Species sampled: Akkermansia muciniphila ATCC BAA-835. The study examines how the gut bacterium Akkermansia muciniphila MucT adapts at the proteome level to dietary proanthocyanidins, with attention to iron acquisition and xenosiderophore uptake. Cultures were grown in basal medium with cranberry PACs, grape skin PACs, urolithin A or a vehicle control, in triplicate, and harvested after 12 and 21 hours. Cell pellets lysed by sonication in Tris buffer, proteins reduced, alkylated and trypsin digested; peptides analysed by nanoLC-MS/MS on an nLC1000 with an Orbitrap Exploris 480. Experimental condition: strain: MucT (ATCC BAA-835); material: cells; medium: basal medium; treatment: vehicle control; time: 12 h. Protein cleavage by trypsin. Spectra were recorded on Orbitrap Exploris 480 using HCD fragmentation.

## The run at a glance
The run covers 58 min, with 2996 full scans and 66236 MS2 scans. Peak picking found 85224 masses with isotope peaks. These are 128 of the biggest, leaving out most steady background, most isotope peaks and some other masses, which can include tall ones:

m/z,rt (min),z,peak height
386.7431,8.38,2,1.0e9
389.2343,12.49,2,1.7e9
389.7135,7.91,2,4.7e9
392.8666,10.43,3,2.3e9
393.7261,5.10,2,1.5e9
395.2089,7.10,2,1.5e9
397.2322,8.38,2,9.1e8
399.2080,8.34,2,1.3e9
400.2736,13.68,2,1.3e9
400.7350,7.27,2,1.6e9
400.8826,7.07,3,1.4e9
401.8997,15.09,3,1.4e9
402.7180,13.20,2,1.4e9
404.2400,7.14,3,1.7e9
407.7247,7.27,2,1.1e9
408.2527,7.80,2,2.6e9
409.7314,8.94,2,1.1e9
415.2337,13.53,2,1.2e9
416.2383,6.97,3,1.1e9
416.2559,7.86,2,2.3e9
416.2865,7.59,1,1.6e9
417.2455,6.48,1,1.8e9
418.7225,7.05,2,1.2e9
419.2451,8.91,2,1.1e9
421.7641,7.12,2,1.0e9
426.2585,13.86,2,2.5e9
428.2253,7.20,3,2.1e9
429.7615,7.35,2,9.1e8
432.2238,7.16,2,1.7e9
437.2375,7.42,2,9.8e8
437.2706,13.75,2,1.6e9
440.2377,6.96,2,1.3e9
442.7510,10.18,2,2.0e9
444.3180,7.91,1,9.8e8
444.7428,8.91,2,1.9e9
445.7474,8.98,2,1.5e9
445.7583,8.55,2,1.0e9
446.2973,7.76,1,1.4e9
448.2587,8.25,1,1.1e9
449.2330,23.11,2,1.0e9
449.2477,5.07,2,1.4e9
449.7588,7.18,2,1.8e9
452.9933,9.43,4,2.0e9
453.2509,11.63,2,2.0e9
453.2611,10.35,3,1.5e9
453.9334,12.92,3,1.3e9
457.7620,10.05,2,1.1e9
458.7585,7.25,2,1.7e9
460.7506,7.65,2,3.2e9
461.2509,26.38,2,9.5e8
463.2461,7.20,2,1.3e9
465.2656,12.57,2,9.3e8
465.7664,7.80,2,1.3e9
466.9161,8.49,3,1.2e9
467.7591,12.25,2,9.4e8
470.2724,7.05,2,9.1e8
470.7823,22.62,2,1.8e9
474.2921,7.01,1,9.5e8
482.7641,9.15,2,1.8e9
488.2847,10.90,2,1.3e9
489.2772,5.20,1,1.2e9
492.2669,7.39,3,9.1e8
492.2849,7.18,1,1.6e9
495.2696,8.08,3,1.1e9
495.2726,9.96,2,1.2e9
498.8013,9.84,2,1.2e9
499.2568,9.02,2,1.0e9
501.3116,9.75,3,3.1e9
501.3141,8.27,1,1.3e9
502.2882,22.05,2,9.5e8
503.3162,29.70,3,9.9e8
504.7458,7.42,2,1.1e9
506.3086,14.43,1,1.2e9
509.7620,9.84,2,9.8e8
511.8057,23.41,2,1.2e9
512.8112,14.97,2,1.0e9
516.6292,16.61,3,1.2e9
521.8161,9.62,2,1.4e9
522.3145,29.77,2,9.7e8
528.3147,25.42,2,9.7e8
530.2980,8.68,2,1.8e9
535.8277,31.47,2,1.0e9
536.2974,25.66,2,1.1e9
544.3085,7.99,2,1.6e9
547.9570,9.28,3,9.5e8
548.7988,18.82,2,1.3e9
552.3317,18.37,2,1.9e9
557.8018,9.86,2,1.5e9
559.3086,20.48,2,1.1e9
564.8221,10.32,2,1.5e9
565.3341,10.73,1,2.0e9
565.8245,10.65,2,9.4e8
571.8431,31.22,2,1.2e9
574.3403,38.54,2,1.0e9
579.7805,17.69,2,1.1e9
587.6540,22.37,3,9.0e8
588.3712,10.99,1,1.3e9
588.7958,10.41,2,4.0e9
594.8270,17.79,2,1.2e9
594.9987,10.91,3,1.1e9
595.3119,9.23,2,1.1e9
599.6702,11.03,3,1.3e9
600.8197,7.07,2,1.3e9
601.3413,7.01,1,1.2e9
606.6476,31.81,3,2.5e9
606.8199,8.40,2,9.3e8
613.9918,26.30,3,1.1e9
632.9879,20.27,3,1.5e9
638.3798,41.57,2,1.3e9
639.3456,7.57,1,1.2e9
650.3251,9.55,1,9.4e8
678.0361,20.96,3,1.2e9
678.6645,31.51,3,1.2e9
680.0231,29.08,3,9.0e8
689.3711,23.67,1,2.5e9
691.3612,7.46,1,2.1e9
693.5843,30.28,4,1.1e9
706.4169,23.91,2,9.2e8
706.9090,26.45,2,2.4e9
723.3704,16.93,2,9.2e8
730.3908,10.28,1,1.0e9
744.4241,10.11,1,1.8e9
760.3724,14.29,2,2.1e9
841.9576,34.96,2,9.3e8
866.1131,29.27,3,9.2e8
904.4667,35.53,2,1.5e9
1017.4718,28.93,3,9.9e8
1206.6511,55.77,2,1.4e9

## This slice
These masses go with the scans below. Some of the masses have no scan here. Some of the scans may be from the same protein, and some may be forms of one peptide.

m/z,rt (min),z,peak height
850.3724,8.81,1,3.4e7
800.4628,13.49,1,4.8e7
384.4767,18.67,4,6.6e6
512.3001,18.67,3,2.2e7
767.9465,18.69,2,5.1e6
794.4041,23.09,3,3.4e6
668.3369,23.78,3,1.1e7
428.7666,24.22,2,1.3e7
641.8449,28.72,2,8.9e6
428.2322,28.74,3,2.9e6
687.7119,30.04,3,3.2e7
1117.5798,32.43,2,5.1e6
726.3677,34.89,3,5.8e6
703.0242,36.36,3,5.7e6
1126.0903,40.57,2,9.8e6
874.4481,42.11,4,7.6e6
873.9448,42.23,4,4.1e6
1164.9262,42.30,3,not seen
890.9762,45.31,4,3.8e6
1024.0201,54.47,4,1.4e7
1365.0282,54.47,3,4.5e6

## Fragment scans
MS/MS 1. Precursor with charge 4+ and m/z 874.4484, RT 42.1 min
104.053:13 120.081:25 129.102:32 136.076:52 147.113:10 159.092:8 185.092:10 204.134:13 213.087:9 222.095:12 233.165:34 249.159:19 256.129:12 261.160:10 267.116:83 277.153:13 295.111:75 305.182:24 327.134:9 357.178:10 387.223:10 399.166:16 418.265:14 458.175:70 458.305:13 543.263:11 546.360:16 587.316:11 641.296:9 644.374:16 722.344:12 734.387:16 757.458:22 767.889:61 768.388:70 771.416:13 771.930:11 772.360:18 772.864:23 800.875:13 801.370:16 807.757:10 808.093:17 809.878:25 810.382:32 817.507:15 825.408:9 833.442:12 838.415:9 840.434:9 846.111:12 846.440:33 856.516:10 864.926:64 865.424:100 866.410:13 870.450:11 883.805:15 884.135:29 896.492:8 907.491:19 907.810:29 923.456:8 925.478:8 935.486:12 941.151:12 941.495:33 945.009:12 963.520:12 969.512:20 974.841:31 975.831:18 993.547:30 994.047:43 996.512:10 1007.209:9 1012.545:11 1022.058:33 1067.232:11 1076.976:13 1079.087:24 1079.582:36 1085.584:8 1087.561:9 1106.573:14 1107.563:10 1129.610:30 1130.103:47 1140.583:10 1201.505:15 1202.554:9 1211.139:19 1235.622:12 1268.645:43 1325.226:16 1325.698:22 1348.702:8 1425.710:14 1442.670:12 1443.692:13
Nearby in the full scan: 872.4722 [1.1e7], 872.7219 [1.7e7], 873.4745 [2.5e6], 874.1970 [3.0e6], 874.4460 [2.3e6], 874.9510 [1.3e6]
What each peak is: imm M at 104.053, imm Y at 136.076, a2+ at 267.116, b2+ at 295.111, internal-ITTA at 387.223, b3+ at 458.175, y4+ at 458.305, y6+ at 644.374, y13-NH3++ at 734.387, y7+ at 757.458, y14++ at 771.416, y22+++ at 807.757, y22+++ isotope at 808.093, y23+++ at 846.111, y23+++ isotope at 846.440, y8+ at 856.516, y24+++ at 883.805, y24+++ isotope at 884.135, y16++ at 896.492, y25+++ at 907.491, y26+++ at 941.151, y17++ at 945.009, y27+++ at 974.841, y18++ at 993.547, y18++ isotope at 994.047, y28+++ at 1012.545, y19++ at 1022.058, y20++ at 1079.087, y20++ isotope at 1079.582, y21++ at 1129.610, y21++ isotope at 1130.103, y22++ at 1211.139, y23++ at 1268.645
Possible peptides:
1. MYYITTAIDYTNGPPHIGHAYEKVLADVLAR with an M+2 precursor [very strong]

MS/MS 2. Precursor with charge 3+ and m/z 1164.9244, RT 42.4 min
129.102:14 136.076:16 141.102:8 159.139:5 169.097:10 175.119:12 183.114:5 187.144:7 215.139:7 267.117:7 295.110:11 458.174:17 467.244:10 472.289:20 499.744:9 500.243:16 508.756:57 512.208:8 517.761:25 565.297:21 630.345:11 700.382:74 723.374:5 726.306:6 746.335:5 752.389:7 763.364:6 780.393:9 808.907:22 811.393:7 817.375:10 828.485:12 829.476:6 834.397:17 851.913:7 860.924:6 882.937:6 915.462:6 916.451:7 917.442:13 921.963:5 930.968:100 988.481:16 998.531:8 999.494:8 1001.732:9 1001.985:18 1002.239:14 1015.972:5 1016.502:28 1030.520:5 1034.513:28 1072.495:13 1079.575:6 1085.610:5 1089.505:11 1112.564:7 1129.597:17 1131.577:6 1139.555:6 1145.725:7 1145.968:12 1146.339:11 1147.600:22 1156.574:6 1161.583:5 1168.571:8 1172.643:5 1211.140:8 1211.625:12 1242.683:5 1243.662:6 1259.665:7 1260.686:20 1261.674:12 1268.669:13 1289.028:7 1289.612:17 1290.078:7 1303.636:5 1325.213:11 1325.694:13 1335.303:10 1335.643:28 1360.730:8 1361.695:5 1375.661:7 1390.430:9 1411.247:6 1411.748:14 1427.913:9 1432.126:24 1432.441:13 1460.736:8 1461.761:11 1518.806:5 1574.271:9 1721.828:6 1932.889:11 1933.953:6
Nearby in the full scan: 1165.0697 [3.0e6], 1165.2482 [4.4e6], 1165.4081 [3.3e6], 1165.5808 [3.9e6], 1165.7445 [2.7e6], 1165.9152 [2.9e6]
What each peak is: imm Y at 136.076, y1+ at 175.119, a2+ at 267.117, b2+ at 295.110, b3+ at 458.174, y11-NH3++ at 630.345, b9+ at 1072.495, y21++ at 1129.597, y22++ at 1211.140, y23-H2O++ at 1259.665, y23++ at 1268.669, y24++ at 1325.213, y25++ at 1360.730, y26++ at 1411.247, y26++ isotope at 1411.748, b26++ at 1460.736, y27++ at 1461.761, b17-H2O+ at 1933.953
Possible peptides:
1. MYYITTAIDYTNGPPHIGHAYEKVLADVLAR [strong]

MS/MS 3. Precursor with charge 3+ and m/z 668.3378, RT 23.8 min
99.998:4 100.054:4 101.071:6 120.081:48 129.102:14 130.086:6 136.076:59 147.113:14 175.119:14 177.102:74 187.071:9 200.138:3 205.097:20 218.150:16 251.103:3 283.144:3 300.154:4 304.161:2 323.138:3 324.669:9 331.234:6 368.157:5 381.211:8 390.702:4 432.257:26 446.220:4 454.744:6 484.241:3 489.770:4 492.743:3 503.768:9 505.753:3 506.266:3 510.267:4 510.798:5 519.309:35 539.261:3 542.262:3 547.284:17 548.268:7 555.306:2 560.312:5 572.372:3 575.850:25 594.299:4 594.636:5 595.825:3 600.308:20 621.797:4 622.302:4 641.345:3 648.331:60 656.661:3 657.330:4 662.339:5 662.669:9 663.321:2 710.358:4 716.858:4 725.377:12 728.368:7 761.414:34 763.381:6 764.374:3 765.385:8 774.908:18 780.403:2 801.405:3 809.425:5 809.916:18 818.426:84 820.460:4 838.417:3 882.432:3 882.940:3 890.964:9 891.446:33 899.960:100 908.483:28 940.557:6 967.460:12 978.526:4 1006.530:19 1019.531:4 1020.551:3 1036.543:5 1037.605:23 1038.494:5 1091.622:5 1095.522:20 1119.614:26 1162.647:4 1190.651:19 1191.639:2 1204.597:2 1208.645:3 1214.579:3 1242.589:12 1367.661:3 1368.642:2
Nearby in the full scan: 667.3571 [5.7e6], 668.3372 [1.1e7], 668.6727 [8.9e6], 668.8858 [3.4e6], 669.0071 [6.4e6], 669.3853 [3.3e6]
What each peak is: imm Q at 101.071, imm F at 120.081, imm Y at 136.076, y1+ at 175.119, a2+ at 177.102, b2+ at 205.097, internal-YS at 251.103, y2+ at 304.161, y5++ at 324.669, b3+ at 368.157, y6++ at 381.211, y3+ at 432.257, y7++ at 454.744, b8++ at 484.241, y8-NH3++ at 510.267, b9-H2O++ at 539.261, y4+ at 547.284, b9++ at 548.268, y14+++ at 600.308, b10++ at 621.797, b10++ isotope at 622.302, y5+ at 648.331, p-H2O+++ at 662.339, p-NH3+++ at 662.669, b6+ at 710.358, y11-NH3++ at 716.858, y11++ at 725.377, y6+ at 761.414, y12++ at 774.908, y13-H2O++ at 809.425, y13-NH3++ at 809.916, y13++ at 818.426, b7+ at 838.417, y14++ at 899.960, y7+ at 908.483, b8+ at 967.460, y8+ at 1036.543, b9+ at 1095.522, b10+ at 1242.589
Possible peptides:
1. GFYSVRQEQFLTDKER [very strong]

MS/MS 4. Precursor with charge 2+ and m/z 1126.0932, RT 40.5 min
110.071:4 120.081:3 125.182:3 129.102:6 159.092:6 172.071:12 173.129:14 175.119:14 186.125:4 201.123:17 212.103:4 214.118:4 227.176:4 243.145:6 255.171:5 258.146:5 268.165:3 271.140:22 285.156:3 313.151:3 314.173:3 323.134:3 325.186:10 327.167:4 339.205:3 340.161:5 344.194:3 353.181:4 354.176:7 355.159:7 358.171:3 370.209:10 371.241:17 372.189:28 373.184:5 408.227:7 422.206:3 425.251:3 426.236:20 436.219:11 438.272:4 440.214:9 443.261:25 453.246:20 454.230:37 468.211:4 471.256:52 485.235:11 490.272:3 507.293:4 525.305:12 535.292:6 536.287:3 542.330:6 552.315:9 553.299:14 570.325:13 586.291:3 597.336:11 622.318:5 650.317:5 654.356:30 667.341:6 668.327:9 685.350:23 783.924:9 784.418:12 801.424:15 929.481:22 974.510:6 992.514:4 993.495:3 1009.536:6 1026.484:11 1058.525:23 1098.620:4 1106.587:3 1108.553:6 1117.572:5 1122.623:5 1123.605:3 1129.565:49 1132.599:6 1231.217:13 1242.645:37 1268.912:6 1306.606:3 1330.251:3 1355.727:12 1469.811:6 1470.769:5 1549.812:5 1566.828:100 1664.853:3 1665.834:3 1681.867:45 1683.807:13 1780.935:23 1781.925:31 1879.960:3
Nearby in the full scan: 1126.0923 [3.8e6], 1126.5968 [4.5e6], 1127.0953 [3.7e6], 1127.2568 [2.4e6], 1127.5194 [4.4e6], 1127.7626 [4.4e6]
What each peak is: imm F at 120.081, internal-GN at 172.071, a2+ at 173.129, y1+ at 175.119, internal-NV-CO at 186.125, b2+ at 201.123, internal-PN at 212.103, internal-NV at 214.118, internal-LL at 227.176, b3+ at 258.146, internal-GNV at 271.140, internal-IGN at 285.156, internal-VVD at 314.173, internal-PNL at 325.186, a4+ at 344.194, b4-H2O+ at 354.176, b4-NH3+ at 355.159, internal-GNVV at 370.209, y3+ at 371.241, b4+ at 372.189, internal-PNLL at 438.272, internal-DPNL at 440.214, a5+ at 443.261, b5-H2O+ at 453.246, b5-NH3+ at 454.230, b5+ at 471.256, a6+ at 542.330, b6-H2O+ at 552.315, b6-NH3+ at 553.299, b6+ at 570.325, y5+ at 597.336, y6+ at 654.356, b7-H2O+ at 667.341, b7-NH3+ at 668.327, b7+ at 685.350, y14++ at 783.924, y7+ at 801.424, y8+ at 929.481, b10-NH3+ at 992.514, b10+ at 1009.536, y9+ at 1058.525, p-NH3++ at 1117.572, b11+ at 1122.623, y10+ at 1129.565, y11+ at 1242.645, y12+ at 1355.727, y14-NH3+ at 1549.812, y14+ at 1566.828, y15+ at 1681.867, y16+ at 1780.935, y16+ isotope at 1781.925
Possible peptides:
1. SIGNVVDPNLLAEQFGPEPVR [very strong]

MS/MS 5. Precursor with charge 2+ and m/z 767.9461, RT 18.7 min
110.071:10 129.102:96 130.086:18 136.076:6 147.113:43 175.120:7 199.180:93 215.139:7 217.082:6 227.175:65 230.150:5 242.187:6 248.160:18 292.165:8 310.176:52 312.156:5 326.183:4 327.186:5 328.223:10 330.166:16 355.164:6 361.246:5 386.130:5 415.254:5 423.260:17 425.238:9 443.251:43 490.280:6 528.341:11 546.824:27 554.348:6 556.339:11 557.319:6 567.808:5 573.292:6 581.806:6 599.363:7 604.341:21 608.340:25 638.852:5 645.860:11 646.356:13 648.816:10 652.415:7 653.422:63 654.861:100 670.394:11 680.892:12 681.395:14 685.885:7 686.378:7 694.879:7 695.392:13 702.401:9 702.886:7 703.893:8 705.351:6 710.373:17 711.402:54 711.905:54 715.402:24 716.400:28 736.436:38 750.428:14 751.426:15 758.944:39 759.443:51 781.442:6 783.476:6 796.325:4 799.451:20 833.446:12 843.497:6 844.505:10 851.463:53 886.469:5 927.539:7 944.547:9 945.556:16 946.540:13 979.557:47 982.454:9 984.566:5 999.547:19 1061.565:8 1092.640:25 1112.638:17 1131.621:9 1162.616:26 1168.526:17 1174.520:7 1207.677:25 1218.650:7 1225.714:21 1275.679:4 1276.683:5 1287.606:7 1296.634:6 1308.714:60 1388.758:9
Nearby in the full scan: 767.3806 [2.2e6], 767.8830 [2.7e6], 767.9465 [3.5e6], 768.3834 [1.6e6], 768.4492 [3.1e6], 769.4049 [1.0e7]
What each peak is: y1-H2O+ at 129.102, y1-NH3+ at 130.086, imm Y at 136.076, y1+ at 147.113, a2+ at 199.180, internal-LT at 215.139, internal-TD at 217.082, b2+ at 227.175, internal-LK at 242.187, y2-H2O+ at 292.165, y2+ at 310.176, internal-LTD-H2O at 312.156, b3+ at 328.223, internal-LTD at 330.166, a4+ at 415.254, y3+ at 423.260, b4-H2O+ at 425.238, b4+ at 443.251, y8++ at 490.280, a5+ at 528.341, y9++ at 546.824, b5+ at 556.339, y10++ at 604.341, y5+ at 608.340, y11-H2O++ at 645.860, y11-H2O++ isotope at 646.356, y11++ at 654.861, b12-H2O++ at 685.885, b12-NH3++ at 686.378, y12-H2O++ at 702.401, y12-NH3++ at 702.886, y12++ at 711.402, y12++ isotope at 711.905, y6+ at 736.436, p-H2O++ at 758.944, p-H2O++ isotope at 759.443, b7-H2O+ at 781.442, b7+ at 799.451, y7-H2O+ at 833.446, y7+ at 851.463, y8+ at 979.557, b9+ at 984.566, y9+ at 1092.640, b10+ at 1112.638, y10+ at 1207.677, b11+ at 1225.714, y11+ at 1308.714
Possible peptides:
1. ILTDLKDKGQLYK [very strong]

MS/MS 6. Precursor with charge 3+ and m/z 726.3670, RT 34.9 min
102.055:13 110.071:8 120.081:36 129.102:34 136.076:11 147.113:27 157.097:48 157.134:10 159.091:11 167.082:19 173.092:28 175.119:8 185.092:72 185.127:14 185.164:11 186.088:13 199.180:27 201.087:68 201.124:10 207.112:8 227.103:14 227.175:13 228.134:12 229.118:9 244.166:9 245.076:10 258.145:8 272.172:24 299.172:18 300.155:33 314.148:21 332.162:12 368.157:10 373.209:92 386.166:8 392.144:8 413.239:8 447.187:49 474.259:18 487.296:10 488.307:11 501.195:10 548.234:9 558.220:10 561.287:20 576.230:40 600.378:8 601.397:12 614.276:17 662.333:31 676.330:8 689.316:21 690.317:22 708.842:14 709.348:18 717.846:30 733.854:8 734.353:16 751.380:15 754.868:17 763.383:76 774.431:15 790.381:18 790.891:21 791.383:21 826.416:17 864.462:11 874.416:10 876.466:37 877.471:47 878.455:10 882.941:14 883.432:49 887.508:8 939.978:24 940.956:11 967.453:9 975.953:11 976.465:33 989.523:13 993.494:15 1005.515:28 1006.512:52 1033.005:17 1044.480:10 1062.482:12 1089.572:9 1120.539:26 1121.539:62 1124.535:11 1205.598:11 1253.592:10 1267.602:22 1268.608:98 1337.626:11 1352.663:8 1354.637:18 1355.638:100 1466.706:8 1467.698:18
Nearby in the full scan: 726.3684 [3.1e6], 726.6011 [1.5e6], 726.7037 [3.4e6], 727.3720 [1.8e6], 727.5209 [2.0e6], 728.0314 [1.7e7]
What each peak is: imm E at 102.055, imm F at 120.081, y1-H2O+ at 129.102, y1+ at 147.113, a2+ at 173.092, b2+ at 201.087, y2+ at 244.166, b3+ at 300.155, b4+ at 413.239, y4+ at 487.296, y5+ at 600.378, y11++ at 676.330, y12++ at 733.854, y6+ at 774.431, y13++ at 790.381, b8+ at 826.416, y15-NH3++ at 874.416, y15++ at 882.941, y7+ at 887.508, b17++ at 967.453, y9+ at 1089.572, y12+ at 1466.706
Possible peptides:
1. AEVLNAIDFDSDLC[Propionamide]ISRPK [strong]

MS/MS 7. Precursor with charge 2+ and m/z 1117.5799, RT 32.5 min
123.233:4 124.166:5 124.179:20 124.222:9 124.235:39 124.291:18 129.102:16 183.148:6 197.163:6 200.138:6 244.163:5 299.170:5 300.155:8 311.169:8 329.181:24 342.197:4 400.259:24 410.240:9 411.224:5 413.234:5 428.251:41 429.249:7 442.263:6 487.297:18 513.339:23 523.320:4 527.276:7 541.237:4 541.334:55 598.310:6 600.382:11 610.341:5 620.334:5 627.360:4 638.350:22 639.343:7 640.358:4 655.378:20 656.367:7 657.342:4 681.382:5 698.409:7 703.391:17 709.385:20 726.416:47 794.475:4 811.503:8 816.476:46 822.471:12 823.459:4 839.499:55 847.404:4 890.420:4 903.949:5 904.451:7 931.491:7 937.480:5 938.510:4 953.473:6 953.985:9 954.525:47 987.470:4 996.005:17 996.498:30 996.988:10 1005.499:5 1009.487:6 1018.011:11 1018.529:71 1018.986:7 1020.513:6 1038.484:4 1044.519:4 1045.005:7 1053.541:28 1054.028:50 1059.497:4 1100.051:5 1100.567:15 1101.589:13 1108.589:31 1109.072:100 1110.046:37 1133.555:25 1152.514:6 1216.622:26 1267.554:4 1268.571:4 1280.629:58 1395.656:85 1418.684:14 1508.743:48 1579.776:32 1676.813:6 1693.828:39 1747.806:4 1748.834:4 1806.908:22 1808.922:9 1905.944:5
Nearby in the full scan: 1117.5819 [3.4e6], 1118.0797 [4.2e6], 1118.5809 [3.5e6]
Compared with scan 6, the neutral mass is about 57.07 Da heavier. The peaks in common include that scan's y2+, y4+ and y5+. Moved by the same mass, divided by the ion's charge: that scan's b17++ to 996.005 (b18++ here).
What each peak is: y1-H2O+ at 129.102, b2+ at 200.138, y2+ at 244.163, internal-LNA at 299.170, internal-AEV at 300.155, b3-H2O+ at 311.169, b3+ at 329.181, y3+ at 400.259, b4-H2O+ at 410.240, b4-NH3+ at 411.224, b4+ at 428.251, y4+ at 487.297, a5+ at 513.339, b5-H2O+ at 523.320, b5+ at 541.334, y5+ at 600.382, b6-NH3+ at 638.350, b6+ at 655.378, y6+ at 703.391, b7-NH3+ at 709.385, b7+ at 726.416, a8+ at 811.503, y7+ at 816.476, b8-NH3+ at 822.471, b8+ at 839.499, y15++ at 847.404, y16++ at 903.949, y16++ isotope at 904.451, y8+ at 931.491, b9+ at 954.525, b18-NH3++ at 987.470, b18++ at 996.005, b18++ isotope at 996.498, y18-NH3++ at 1009.487, y18++ at 1018.011, y9+ at 1018.529, b19++ at 1044.519, y19-NH3++ at 1045.005, y19++ at 1053.541, b10+ at 1101.589, p-H2O++ at 1108.589, p-NH3++ at 1109.072, y10+ at 1133.555, b11+ at 1216.622, y11+ at 1280.629, y12+ at 1395.656, b13+ at 1418.684, y13+ at 1508.743, y14+ at 1579.776, y15-NH3+ at 1676.813, y15+ at 1693.828, y16+ at 1806.908, y17+ at 1905.944
Possible peptides:
1. KAEVLNAIDFDSDLCISRPK [very strong]

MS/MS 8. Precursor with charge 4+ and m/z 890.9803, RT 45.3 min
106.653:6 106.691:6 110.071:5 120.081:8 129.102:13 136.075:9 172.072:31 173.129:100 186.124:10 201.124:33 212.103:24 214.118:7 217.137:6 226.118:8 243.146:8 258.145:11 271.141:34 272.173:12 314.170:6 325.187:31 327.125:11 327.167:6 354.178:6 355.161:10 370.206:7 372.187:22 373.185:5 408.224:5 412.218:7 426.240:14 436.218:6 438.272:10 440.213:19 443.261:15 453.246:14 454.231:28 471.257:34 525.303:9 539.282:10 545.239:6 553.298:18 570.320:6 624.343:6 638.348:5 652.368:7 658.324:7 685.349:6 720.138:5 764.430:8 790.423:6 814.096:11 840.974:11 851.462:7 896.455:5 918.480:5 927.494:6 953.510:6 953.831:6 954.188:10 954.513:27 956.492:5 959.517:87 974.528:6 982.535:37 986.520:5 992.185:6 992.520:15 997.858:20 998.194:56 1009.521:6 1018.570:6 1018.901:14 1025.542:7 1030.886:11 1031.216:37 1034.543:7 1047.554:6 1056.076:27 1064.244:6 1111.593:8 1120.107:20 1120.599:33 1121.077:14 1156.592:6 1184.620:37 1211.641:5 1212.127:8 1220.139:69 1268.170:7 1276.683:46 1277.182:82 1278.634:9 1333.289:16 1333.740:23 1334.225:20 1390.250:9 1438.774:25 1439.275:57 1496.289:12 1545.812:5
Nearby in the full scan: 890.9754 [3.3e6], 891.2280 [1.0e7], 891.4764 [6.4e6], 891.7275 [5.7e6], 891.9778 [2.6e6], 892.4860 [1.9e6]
Against scan 4, this peptide measures about 1309.72 Da heavier. Shared peaks include scan 4's b2+, b3+, b4+, b5+, b6+, b7+ and b10+. Shifted by that mass, divided by the ion's charge: that scan's y14++ to 1438.774 (y25++ here).
What each peak is: imm F at 120.081, y1-H2O+ at 129.102, imm Y at 136.075, internal-GN at 172.072, a2+ at 173.129, y2-H2O+ at 186.124, b2+ at 201.124, internal-PN at 212.103, internal-NV at 214.118, b3+ at 258.145, internal-GNV at 271.141, internal-VVD at 314.170, internal-PNL at 325.187, b4-H2O+ at 354.178, b4-NH3+ at 355.161, b4+ at 372.187, internal-PNLL at 438.272, internal-DPNL at 440.213, a5+ at 443.261, b5-H2O+ at 453.246, b5-NH3+ at 454.231, b5+ at 471.257, b6-NH3+ at 553.298, b6+ at 570.320, internal-PNLLAE at 638.348, b7+ at 685.349, y14++ at 840.974, y22+++ at 851.462, b9+ at 896.455, y25+++ at 959.517, y17++ at 982.535, b10-NH3+ at 992.520, y26+++ at 997.858, y26+++ isotope at 998.194, b10+ at 1009.521, y27+++ at 1030.886, y27+++ isotope at 1031.216, y18-NH3++ at 1047.554, y18++ at 1056.076, y19-NH3++ at 1111.593, y19++ at 1120.107, y20++ at 1184.620, y21-NH3++ at 1211.641, y21++ at 1220.139, y22-NH3++ at 1268.170, y22++ at 1276.683, y22++ isotope at 1277.182, y24++ at 1390.250, y25++ at 1438.774, y25++ isotope at 1439.275, y26++ at 1496.289, y27++ at 1545.812
Possible peptides:
1. SIGNVVDPNLLAEQFGPEPVRYYLVRDITTGK [strong]

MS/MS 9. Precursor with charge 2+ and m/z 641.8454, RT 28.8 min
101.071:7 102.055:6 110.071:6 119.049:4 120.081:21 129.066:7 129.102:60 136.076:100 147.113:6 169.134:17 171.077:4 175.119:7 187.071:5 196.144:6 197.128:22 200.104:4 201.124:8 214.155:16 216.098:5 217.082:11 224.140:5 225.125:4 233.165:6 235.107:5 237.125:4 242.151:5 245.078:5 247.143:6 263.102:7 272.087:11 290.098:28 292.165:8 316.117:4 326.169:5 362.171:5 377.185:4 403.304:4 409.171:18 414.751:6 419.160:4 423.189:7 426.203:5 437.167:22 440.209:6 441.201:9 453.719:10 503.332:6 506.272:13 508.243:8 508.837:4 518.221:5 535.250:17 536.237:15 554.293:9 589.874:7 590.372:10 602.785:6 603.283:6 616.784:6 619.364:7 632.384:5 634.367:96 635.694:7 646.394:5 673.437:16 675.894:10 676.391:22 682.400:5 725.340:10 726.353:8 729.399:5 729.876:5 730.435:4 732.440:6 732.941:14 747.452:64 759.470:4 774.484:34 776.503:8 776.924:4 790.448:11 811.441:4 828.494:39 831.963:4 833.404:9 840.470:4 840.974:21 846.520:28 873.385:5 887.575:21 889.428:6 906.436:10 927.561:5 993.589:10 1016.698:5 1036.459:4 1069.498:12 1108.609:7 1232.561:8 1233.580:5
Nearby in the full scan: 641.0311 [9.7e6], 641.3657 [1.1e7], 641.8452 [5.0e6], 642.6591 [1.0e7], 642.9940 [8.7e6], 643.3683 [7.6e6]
What each peak is: imm F at 120.081, y1-H2O+ at 129.102, y1+ at 147.113, b3-H2O+ at 272.087, b3+ at 290.098, internal-DFV at 362.171, a4+ at 409.171, b4-H2O+ at 419.160, b4+ at 437.167, a5+ at 508.243, b5-H2O+ at 518.221, b5+ at 536.237, y5+ at 634.367, y6+ at 747.452, b8+ at 833.404, y7+ at 846.520, y8+ at 993.589, y9+ at 1108.609
Possible peptides:
1. SSDFVLPSFRK [very strong]

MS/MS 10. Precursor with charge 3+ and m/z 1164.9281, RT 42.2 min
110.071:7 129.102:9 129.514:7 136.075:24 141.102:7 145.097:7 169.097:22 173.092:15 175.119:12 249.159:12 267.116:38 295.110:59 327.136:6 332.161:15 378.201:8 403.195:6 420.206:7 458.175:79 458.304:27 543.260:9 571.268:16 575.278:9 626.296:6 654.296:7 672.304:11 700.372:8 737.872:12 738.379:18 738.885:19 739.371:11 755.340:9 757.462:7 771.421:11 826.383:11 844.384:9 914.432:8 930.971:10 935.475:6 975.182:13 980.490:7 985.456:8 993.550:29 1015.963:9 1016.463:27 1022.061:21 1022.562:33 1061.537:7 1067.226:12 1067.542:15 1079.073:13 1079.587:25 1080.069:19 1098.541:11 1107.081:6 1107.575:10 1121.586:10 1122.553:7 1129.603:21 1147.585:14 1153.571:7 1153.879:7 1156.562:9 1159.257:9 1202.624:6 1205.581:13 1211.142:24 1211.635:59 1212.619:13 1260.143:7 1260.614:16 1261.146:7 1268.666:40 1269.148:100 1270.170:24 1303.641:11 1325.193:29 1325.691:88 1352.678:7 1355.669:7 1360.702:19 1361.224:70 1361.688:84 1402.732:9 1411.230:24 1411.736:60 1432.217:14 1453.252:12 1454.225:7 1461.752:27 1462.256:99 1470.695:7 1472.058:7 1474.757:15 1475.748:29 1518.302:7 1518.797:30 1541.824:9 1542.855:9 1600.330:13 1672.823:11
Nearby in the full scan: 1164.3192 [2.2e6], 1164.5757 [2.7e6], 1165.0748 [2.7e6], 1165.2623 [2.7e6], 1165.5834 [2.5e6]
The same precursor as scan 2 and at about the same time. Recurring here: scan 2's y1+, y21++, y22++, y23++, y24++, y25++, y26++ and y27++.
What each peak is: imm H at 110.071, imm Y at 136.075, y1+ at 175.119, a2+ at 267.116, b2+ at 295.110, internal-YIT at 378.201, b3+ at 458.175, y4+ at 458.304, a4+ at 543.260, b4+ at 571.268, b5-H2O+ at 654.296, b5+ at 672.304, b6-H2O+ at 755.340, y7+ at 757.462, y14++ at 771.421, b7-H2O+ at 826.383, b7+ at 844.384, y18++ at 993.550, y19++ at 1022.061, y19++ isotope at 1022.562, y20++ at 1079.073, y21++ at 1129.603, p-NH3+++ at 1159.257, y22-NH3++ at 1202.624, y22++ at 1211.142, y22++ isotope at 1211.635, y23-NH3++ at 1260.143, y23++ at 1268.666, y24++ at 1325.193, y24++ isotope at 1325.691, y25++ at 1360.702, y26-NH3++ at 1402.732, y26++ at 1411.230, y26++ isotope at 1411.736, y27-NH3++ at 1453.252, y27++ at 1461.752, y28++ at 1518.302, y14+ at 1541.824, y30-NH3++ at 1672.823
Possible peptides:
1. MYYITTAIDYTNGPPHIGHAYEKVLADVLAR [very strong]

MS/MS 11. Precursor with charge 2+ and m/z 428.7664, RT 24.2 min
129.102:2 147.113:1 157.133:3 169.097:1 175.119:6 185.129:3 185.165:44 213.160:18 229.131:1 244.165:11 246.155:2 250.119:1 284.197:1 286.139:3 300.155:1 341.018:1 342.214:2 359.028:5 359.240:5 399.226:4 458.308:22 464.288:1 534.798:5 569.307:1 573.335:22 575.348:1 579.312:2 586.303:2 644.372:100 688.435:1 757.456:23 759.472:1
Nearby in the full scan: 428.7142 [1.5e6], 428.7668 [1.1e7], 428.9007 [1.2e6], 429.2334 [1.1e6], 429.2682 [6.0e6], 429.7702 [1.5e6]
Compared with scan 10, the neutral mass is about 2636.24 Da lighter. Shared peaks include that scan's y1+, y4+ and y7+.
What each peak is: internal-LA-CO at 157.133, y1+ at 175.119, internal-LA at 185.129, a2+ at 185.165, b2+ at 213.160, y2-NH3+ at 229.131, y2+ at 246.155, b3+ at 284.197, internal-ADV at 286.139, internal-LAD at 300.155, y3-NH3+ at 342.214, y3+ at 359.240, b4+ at 399.226, y4+ at 458.308, y5+ at 573.335, y6+ at 644.372, y7+ at 757.456
Possible peptides:
1. VLADVLAR [very strong]

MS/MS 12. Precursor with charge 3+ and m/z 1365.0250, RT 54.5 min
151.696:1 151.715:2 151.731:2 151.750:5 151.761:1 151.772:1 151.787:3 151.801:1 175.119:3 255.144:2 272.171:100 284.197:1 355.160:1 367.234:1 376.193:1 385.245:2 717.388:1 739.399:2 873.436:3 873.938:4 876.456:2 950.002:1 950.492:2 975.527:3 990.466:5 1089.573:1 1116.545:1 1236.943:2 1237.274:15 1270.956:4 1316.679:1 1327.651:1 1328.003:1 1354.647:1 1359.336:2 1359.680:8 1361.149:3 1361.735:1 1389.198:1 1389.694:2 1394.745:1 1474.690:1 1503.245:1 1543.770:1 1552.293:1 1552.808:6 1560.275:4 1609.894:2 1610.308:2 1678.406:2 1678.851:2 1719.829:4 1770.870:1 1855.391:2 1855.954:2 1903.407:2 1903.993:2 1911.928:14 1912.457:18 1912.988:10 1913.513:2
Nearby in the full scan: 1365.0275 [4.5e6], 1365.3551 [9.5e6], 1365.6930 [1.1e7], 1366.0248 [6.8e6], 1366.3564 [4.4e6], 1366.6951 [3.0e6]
What each peak is: y1+ at 175.119, y2-NH3+ at 255.144, y2+ at 272.171, b3+ at 284.197, internal-PQE at 355.160, b4-H2O+ at 367.234, b4+ at 385.245, b7+ at 739.399, y16++ at 873.436, y16++ isotope at 873.938, b8+ at 876.456, b9+ at 975.527, y9+ at 990.466, b10+ at 1089.573, p-NH3+++ at 1359.336, p-NH3+++ isotope at 1359.680, y25++ at 1389.198, y25++ isotope at 1389.694, b28-NH3++ at 1543.770, b28++ at 1552.293
Possible peptides:
1. LGITPQEHVNNITGQFLALWDRLGISNDGWASTTDPR [strong]

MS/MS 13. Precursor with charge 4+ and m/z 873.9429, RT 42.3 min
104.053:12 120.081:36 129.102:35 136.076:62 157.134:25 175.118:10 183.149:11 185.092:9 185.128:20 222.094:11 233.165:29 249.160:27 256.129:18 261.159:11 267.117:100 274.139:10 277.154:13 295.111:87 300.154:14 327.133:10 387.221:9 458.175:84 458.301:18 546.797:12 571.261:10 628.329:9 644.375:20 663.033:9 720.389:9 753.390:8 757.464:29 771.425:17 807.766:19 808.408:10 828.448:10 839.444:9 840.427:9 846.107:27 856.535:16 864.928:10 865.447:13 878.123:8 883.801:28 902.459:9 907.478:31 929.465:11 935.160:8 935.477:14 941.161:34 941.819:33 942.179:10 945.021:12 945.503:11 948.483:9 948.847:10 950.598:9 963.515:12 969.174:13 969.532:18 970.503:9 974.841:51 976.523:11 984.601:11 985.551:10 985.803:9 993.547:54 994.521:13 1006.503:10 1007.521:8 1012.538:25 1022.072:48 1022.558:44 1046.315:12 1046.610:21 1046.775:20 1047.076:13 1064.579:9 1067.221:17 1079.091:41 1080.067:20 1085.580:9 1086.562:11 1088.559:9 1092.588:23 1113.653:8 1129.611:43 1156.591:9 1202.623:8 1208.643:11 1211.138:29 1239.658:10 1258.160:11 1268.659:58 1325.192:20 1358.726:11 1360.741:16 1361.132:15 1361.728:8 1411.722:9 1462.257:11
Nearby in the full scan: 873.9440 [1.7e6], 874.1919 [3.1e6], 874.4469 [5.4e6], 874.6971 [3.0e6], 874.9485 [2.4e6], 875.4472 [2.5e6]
Same neutral mass as scan 2, at another charge and at about the same time. Recurring here: that scan's b2+, b3+, y1+, y21++, y22++, y23++ and y24++.
What each peak is: imm M at 104.053, imm Y at 136.076, internal-AI-CO at 157.134, y1+ at 175.118, internal-AI at 185.128, internal-YI-CO at 249.160, internal-TTA-H2O at 256.129, a2+ at 267.117, internal-TTA at 274.139, internal-YI at 277.154, b2+ at 295.111, internal-AID at 300.154, internal-YY at 327.133, b3+ at 458.175, y4+ at 458.301, b4+ at 571.261, y6+ at 644.375, y7+ at 757.464, y14++ at 771.425, y22+++ at 807.766, y23+++ at 846.107, y8+ at 856.535, y24+++ at 883.801, y25+++ at 907.478, y26+++ at 941.161, y17++ at 945.021, y27+++ at 974.841, y9+ at 984.601, y18++ at 993.547, y28+++ at 1012.538, y19++ at 1022.072, y20++ at 1079.091, y10+ at 1113.653, y21++ at 1129.611, y22-NH3++ at 1202.623, y22++ at 1211.138, y23++ at 1268.659, y24++ at 1325.192
Possible peptides:
1. MYYITTAIDYTNGPPHIGHAYEKVLADVLAR [strong]

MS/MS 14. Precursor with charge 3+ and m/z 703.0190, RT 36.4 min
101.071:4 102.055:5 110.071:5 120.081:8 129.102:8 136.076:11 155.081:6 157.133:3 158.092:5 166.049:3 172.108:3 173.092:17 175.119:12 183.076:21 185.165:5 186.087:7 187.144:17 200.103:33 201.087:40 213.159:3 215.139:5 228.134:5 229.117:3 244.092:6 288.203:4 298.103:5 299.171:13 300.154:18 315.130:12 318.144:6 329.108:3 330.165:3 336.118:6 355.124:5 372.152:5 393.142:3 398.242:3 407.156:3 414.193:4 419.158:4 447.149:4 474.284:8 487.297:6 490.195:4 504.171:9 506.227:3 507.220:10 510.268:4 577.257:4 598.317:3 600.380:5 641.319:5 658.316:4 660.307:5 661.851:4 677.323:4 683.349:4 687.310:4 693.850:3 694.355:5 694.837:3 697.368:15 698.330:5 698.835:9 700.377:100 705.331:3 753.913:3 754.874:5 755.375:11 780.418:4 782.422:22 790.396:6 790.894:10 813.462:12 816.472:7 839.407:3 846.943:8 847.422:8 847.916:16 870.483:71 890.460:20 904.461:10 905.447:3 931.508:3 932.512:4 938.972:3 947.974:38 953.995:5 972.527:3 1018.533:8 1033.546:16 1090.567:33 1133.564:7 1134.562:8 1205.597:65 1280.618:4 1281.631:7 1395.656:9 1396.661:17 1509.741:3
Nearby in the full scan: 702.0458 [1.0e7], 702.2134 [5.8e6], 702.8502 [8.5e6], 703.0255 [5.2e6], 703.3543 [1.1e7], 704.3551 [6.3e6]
Compared with scan 6, this peptide measures about 70.04 Da lighter. Shared peaks include scan 6's b2+, b3+, y4+ and y5+. Shifted by that mass, divided by the ion's charge: scan 6's y15++ to 847.916.
What each peak is: imm E at 102.055, imm F at 120.081, y1-H2O+ at 129.102, a2+ at 173.092, b2-H2O+ at 183.076, b2+ at 201.087, b3+ at 300.154, internal-SDLC at 419.158, y4+ at 487.297, y5+ at 600.380, y12++ at 698.330, y13++ at 754.874, y14++ at 790.396, y14++ isotope at 790.894, y7+ at 816.472, y15-NH3++ at 839.407, y15++ at 847.916, y16++ at 904.461, y8+ at 931.508, y17++ at 953.995, y9+ at 1018.533, y10+ at 1133.564, y10+ isotope at 1134.562, y11+ at 1280.618, y12+ at 1395.656
Possible peptides:
1. AEVLN[Deamidated]AIDFDSDLCISRPK [strong]

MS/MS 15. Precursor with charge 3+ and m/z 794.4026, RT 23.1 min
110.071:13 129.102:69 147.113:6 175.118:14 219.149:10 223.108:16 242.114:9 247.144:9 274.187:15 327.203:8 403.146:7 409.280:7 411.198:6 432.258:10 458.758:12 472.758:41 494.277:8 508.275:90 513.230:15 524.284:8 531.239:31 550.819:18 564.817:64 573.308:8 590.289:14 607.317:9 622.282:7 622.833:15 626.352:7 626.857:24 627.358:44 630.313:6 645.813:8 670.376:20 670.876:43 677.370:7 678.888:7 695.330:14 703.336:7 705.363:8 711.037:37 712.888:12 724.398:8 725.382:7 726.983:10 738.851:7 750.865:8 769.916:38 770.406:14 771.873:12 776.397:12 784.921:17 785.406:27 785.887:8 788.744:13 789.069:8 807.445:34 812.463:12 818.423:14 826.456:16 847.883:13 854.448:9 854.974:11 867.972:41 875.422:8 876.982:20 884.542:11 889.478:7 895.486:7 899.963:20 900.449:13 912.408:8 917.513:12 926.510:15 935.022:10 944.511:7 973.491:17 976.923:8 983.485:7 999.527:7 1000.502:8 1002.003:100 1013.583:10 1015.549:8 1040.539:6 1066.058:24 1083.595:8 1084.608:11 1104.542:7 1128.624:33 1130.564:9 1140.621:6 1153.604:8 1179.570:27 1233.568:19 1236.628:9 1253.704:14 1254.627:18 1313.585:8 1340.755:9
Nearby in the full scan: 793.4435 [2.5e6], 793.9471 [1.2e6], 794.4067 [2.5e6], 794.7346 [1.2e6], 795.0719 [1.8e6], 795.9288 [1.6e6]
Relative to scan 3, the neutral mass is about 378.19 Da heavier. The peaks in common include that scan's y1+, y3+, y11++, y13++ and y14++.
What each peak is: y1+ at 175.118, a2+ at 223.108, y3+ at 432.258, y5-H2O+ at 630.313, y17+++ at 711.037, y11++ at 725.382, y13++ at 818.423, y14++ at 899.963, y15++ at 973.491, y16++ at 1002.003, y17++ at 1066.058
Possible peptides:
1. SYKGFYSVRQEQFLTDKER [strong]
Likely co-fragmented peptide: SPGICFESAQHLNGK, charge 2, m/z 794.39; its peaks: y1+ at 147.113, b3+ at 242.114, y8+ at 854.448, y10+ at 1130.564, y11+ at 1233.568

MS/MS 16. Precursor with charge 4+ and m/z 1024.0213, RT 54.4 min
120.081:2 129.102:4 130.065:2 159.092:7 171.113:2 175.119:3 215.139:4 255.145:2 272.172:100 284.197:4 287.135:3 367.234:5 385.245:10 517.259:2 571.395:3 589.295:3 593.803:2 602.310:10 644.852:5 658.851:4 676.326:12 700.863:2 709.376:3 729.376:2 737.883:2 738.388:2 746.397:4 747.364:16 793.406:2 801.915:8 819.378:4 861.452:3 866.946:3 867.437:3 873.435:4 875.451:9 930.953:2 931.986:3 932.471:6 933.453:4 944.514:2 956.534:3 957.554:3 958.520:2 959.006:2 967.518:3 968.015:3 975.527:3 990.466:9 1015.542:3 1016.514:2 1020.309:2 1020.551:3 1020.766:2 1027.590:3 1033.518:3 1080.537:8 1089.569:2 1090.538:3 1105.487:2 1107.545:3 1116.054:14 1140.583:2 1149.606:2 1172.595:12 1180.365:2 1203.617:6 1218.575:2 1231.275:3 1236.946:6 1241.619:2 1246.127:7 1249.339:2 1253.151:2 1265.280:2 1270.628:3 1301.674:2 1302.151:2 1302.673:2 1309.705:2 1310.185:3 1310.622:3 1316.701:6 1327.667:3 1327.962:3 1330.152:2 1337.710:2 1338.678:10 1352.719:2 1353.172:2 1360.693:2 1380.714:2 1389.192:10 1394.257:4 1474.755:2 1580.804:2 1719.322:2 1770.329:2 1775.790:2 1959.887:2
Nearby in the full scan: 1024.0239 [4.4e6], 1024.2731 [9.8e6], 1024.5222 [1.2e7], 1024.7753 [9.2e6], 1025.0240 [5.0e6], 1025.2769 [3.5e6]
The same neutral mass as scan 12, at another charge and at about the same time. Recurring here: scan 12's b4+, b9+, b10+, y1+, y2+, y9+, y16++ and y25++.
What each peak is: imm F at 120.081, imm W at 159.092, b2+ at 171.113, y1+ at 175.119, internal-IT at 215.139, y2-NH3+ at 255.145, y2+ at 272.172, b3+ at 284.197, internal-TGQ at 287.135, b4-H2O+ at 367.234, b4+ at 385.245, y5+ at 589.295, b11-NH3++ at 593.803, b11++ at 602.310, b12++ at 658.851, y6+ at 676.326, b13-NH3++ at 700.863, b13++ at 709.376, b14-NH3++ at 729.376, b14++ at 737.883, b14++ isotope at 738.388, y7+ at 747.364, b15-NH3++ at 793.406, b15++ at 801.915, b16-NH3++ at 866.946, y16++ at 873.435, b16++ at 875.451, y17++ at 930.953, b17++ at 931.986, y8+ at 933.453, b18-H2O++ at 958.520, b18-NH3++ at 959.006, b18++ at 967.518, b18++ isotope at 968.015, b9+ at 975.527, y9+ at 990.466, b19-NH3++ at 1015.542, y19++ at 1080.537, b10+ at 1089.569, y10+ at 1105.487, y20-NH3++ at 1107.545, y20++ at 1116.054, y21++ at 1172.595, b11+ at 1203.617, y33+++ at 1236.946, y22++ at 1246.127, y34+++ at 1270.628, b12+ at 1316.701, y24-NH3++ at 1330.152, b24++ at 1337.710, y24++ at 1338.678, y25++ at 1389.192, b25++ at 1394.257, b14+ at 1474.755, b29++ at 1580.804
Possible peptides:
1. LGITPQEHVNNITGQFLALWDRLGISNDGWASTTDPR [very strong]

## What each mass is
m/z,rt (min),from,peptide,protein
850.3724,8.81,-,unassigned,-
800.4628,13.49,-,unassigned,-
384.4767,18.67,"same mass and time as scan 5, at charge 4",ILTDLKDKGQLYK,Methionine--tRNA ligase (B2UPN4)
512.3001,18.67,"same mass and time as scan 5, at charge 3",ILTDLKDKGQLYK,Methionine--tRNA ligase (B2UPN4)
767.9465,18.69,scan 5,ILTDLKDKGQLYK,Methionine--tRNA ligase (B2UPN4)
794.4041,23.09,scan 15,SYKGFYSVRQEQFLTDKER,Methionine--tRNA ligase (B2UPN4)
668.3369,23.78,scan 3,GFYSVRQEQFLTDKER,Methionine--tRNA ligase (B2UPN4)
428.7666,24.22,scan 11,VLADVLAR,Methionine--tRNA ligase (B2UPN4)
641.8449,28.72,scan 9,SSDFVLPSFRK,Methionine--tRNA ligase (B2UPN4)
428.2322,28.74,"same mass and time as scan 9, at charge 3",SSDFVLPSFRK,Methionine--tRNA ligase (B2UPN4)
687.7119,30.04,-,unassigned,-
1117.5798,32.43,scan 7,KAEVLNAIDFDSDLCISRPK,Methionine--tRNA ligase (B2UPN4)
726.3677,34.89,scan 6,AEVLNAIDFDSDLC[Propionamide]ISRPK,Methionine--tRNA ligase (B2UPN4)
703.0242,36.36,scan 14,AEVLN[Deamidated]AIDFDSDLCISRPK,Methionine--tRNA ligase (B2UPN4)
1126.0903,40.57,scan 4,SIGNVVDPNLLAEQFGPEPVR,Methionine--tRNA ligase (B2UPN4)
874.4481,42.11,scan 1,MYYITTAIDYTNGPPHIGHAYEKVLADVLAR with an M+2 precursor,Methionine--tRNA ligase (B2UPN4)
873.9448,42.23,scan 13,MYYITTAIDYTNGPPHIGHAYEKVLADVLAR,Methionine--tRNA ligase (B2UPN4)
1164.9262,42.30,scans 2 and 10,MYYITTAIDYTNGPPHIGHAYEKVLADVLAR,Methionine--tRNA ligase (B2UPN4)
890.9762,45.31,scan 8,SIGNVVDPNLLAEQFGPEPVRYYLVRDITTGK,Methionine--tRNA ligase (B2UPN4)
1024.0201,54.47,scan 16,LGITPQEHVNNITGQFLALWDRLGISNDGWASTTDPR,Methionine--tRNA ligase (B2UPN4)
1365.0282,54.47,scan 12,LGITPQEHVNNITGQFLALWDRLGISNDGWASTTDPR,Methionine--tRNA ligase (B2UPN4)

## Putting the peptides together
- Scans 1, 2, 3, 4, 5, 6, 7, 8, 9, 10, 11, 12, 13, 14, 15 and 16: 11 peptides of Methionine--tRNA ligase (Amuc_2103, B2UPN4). These scans cover residues 16-46, 75-111, 119-131, 133-151, 190-219 and 320-351 of its 550 residues.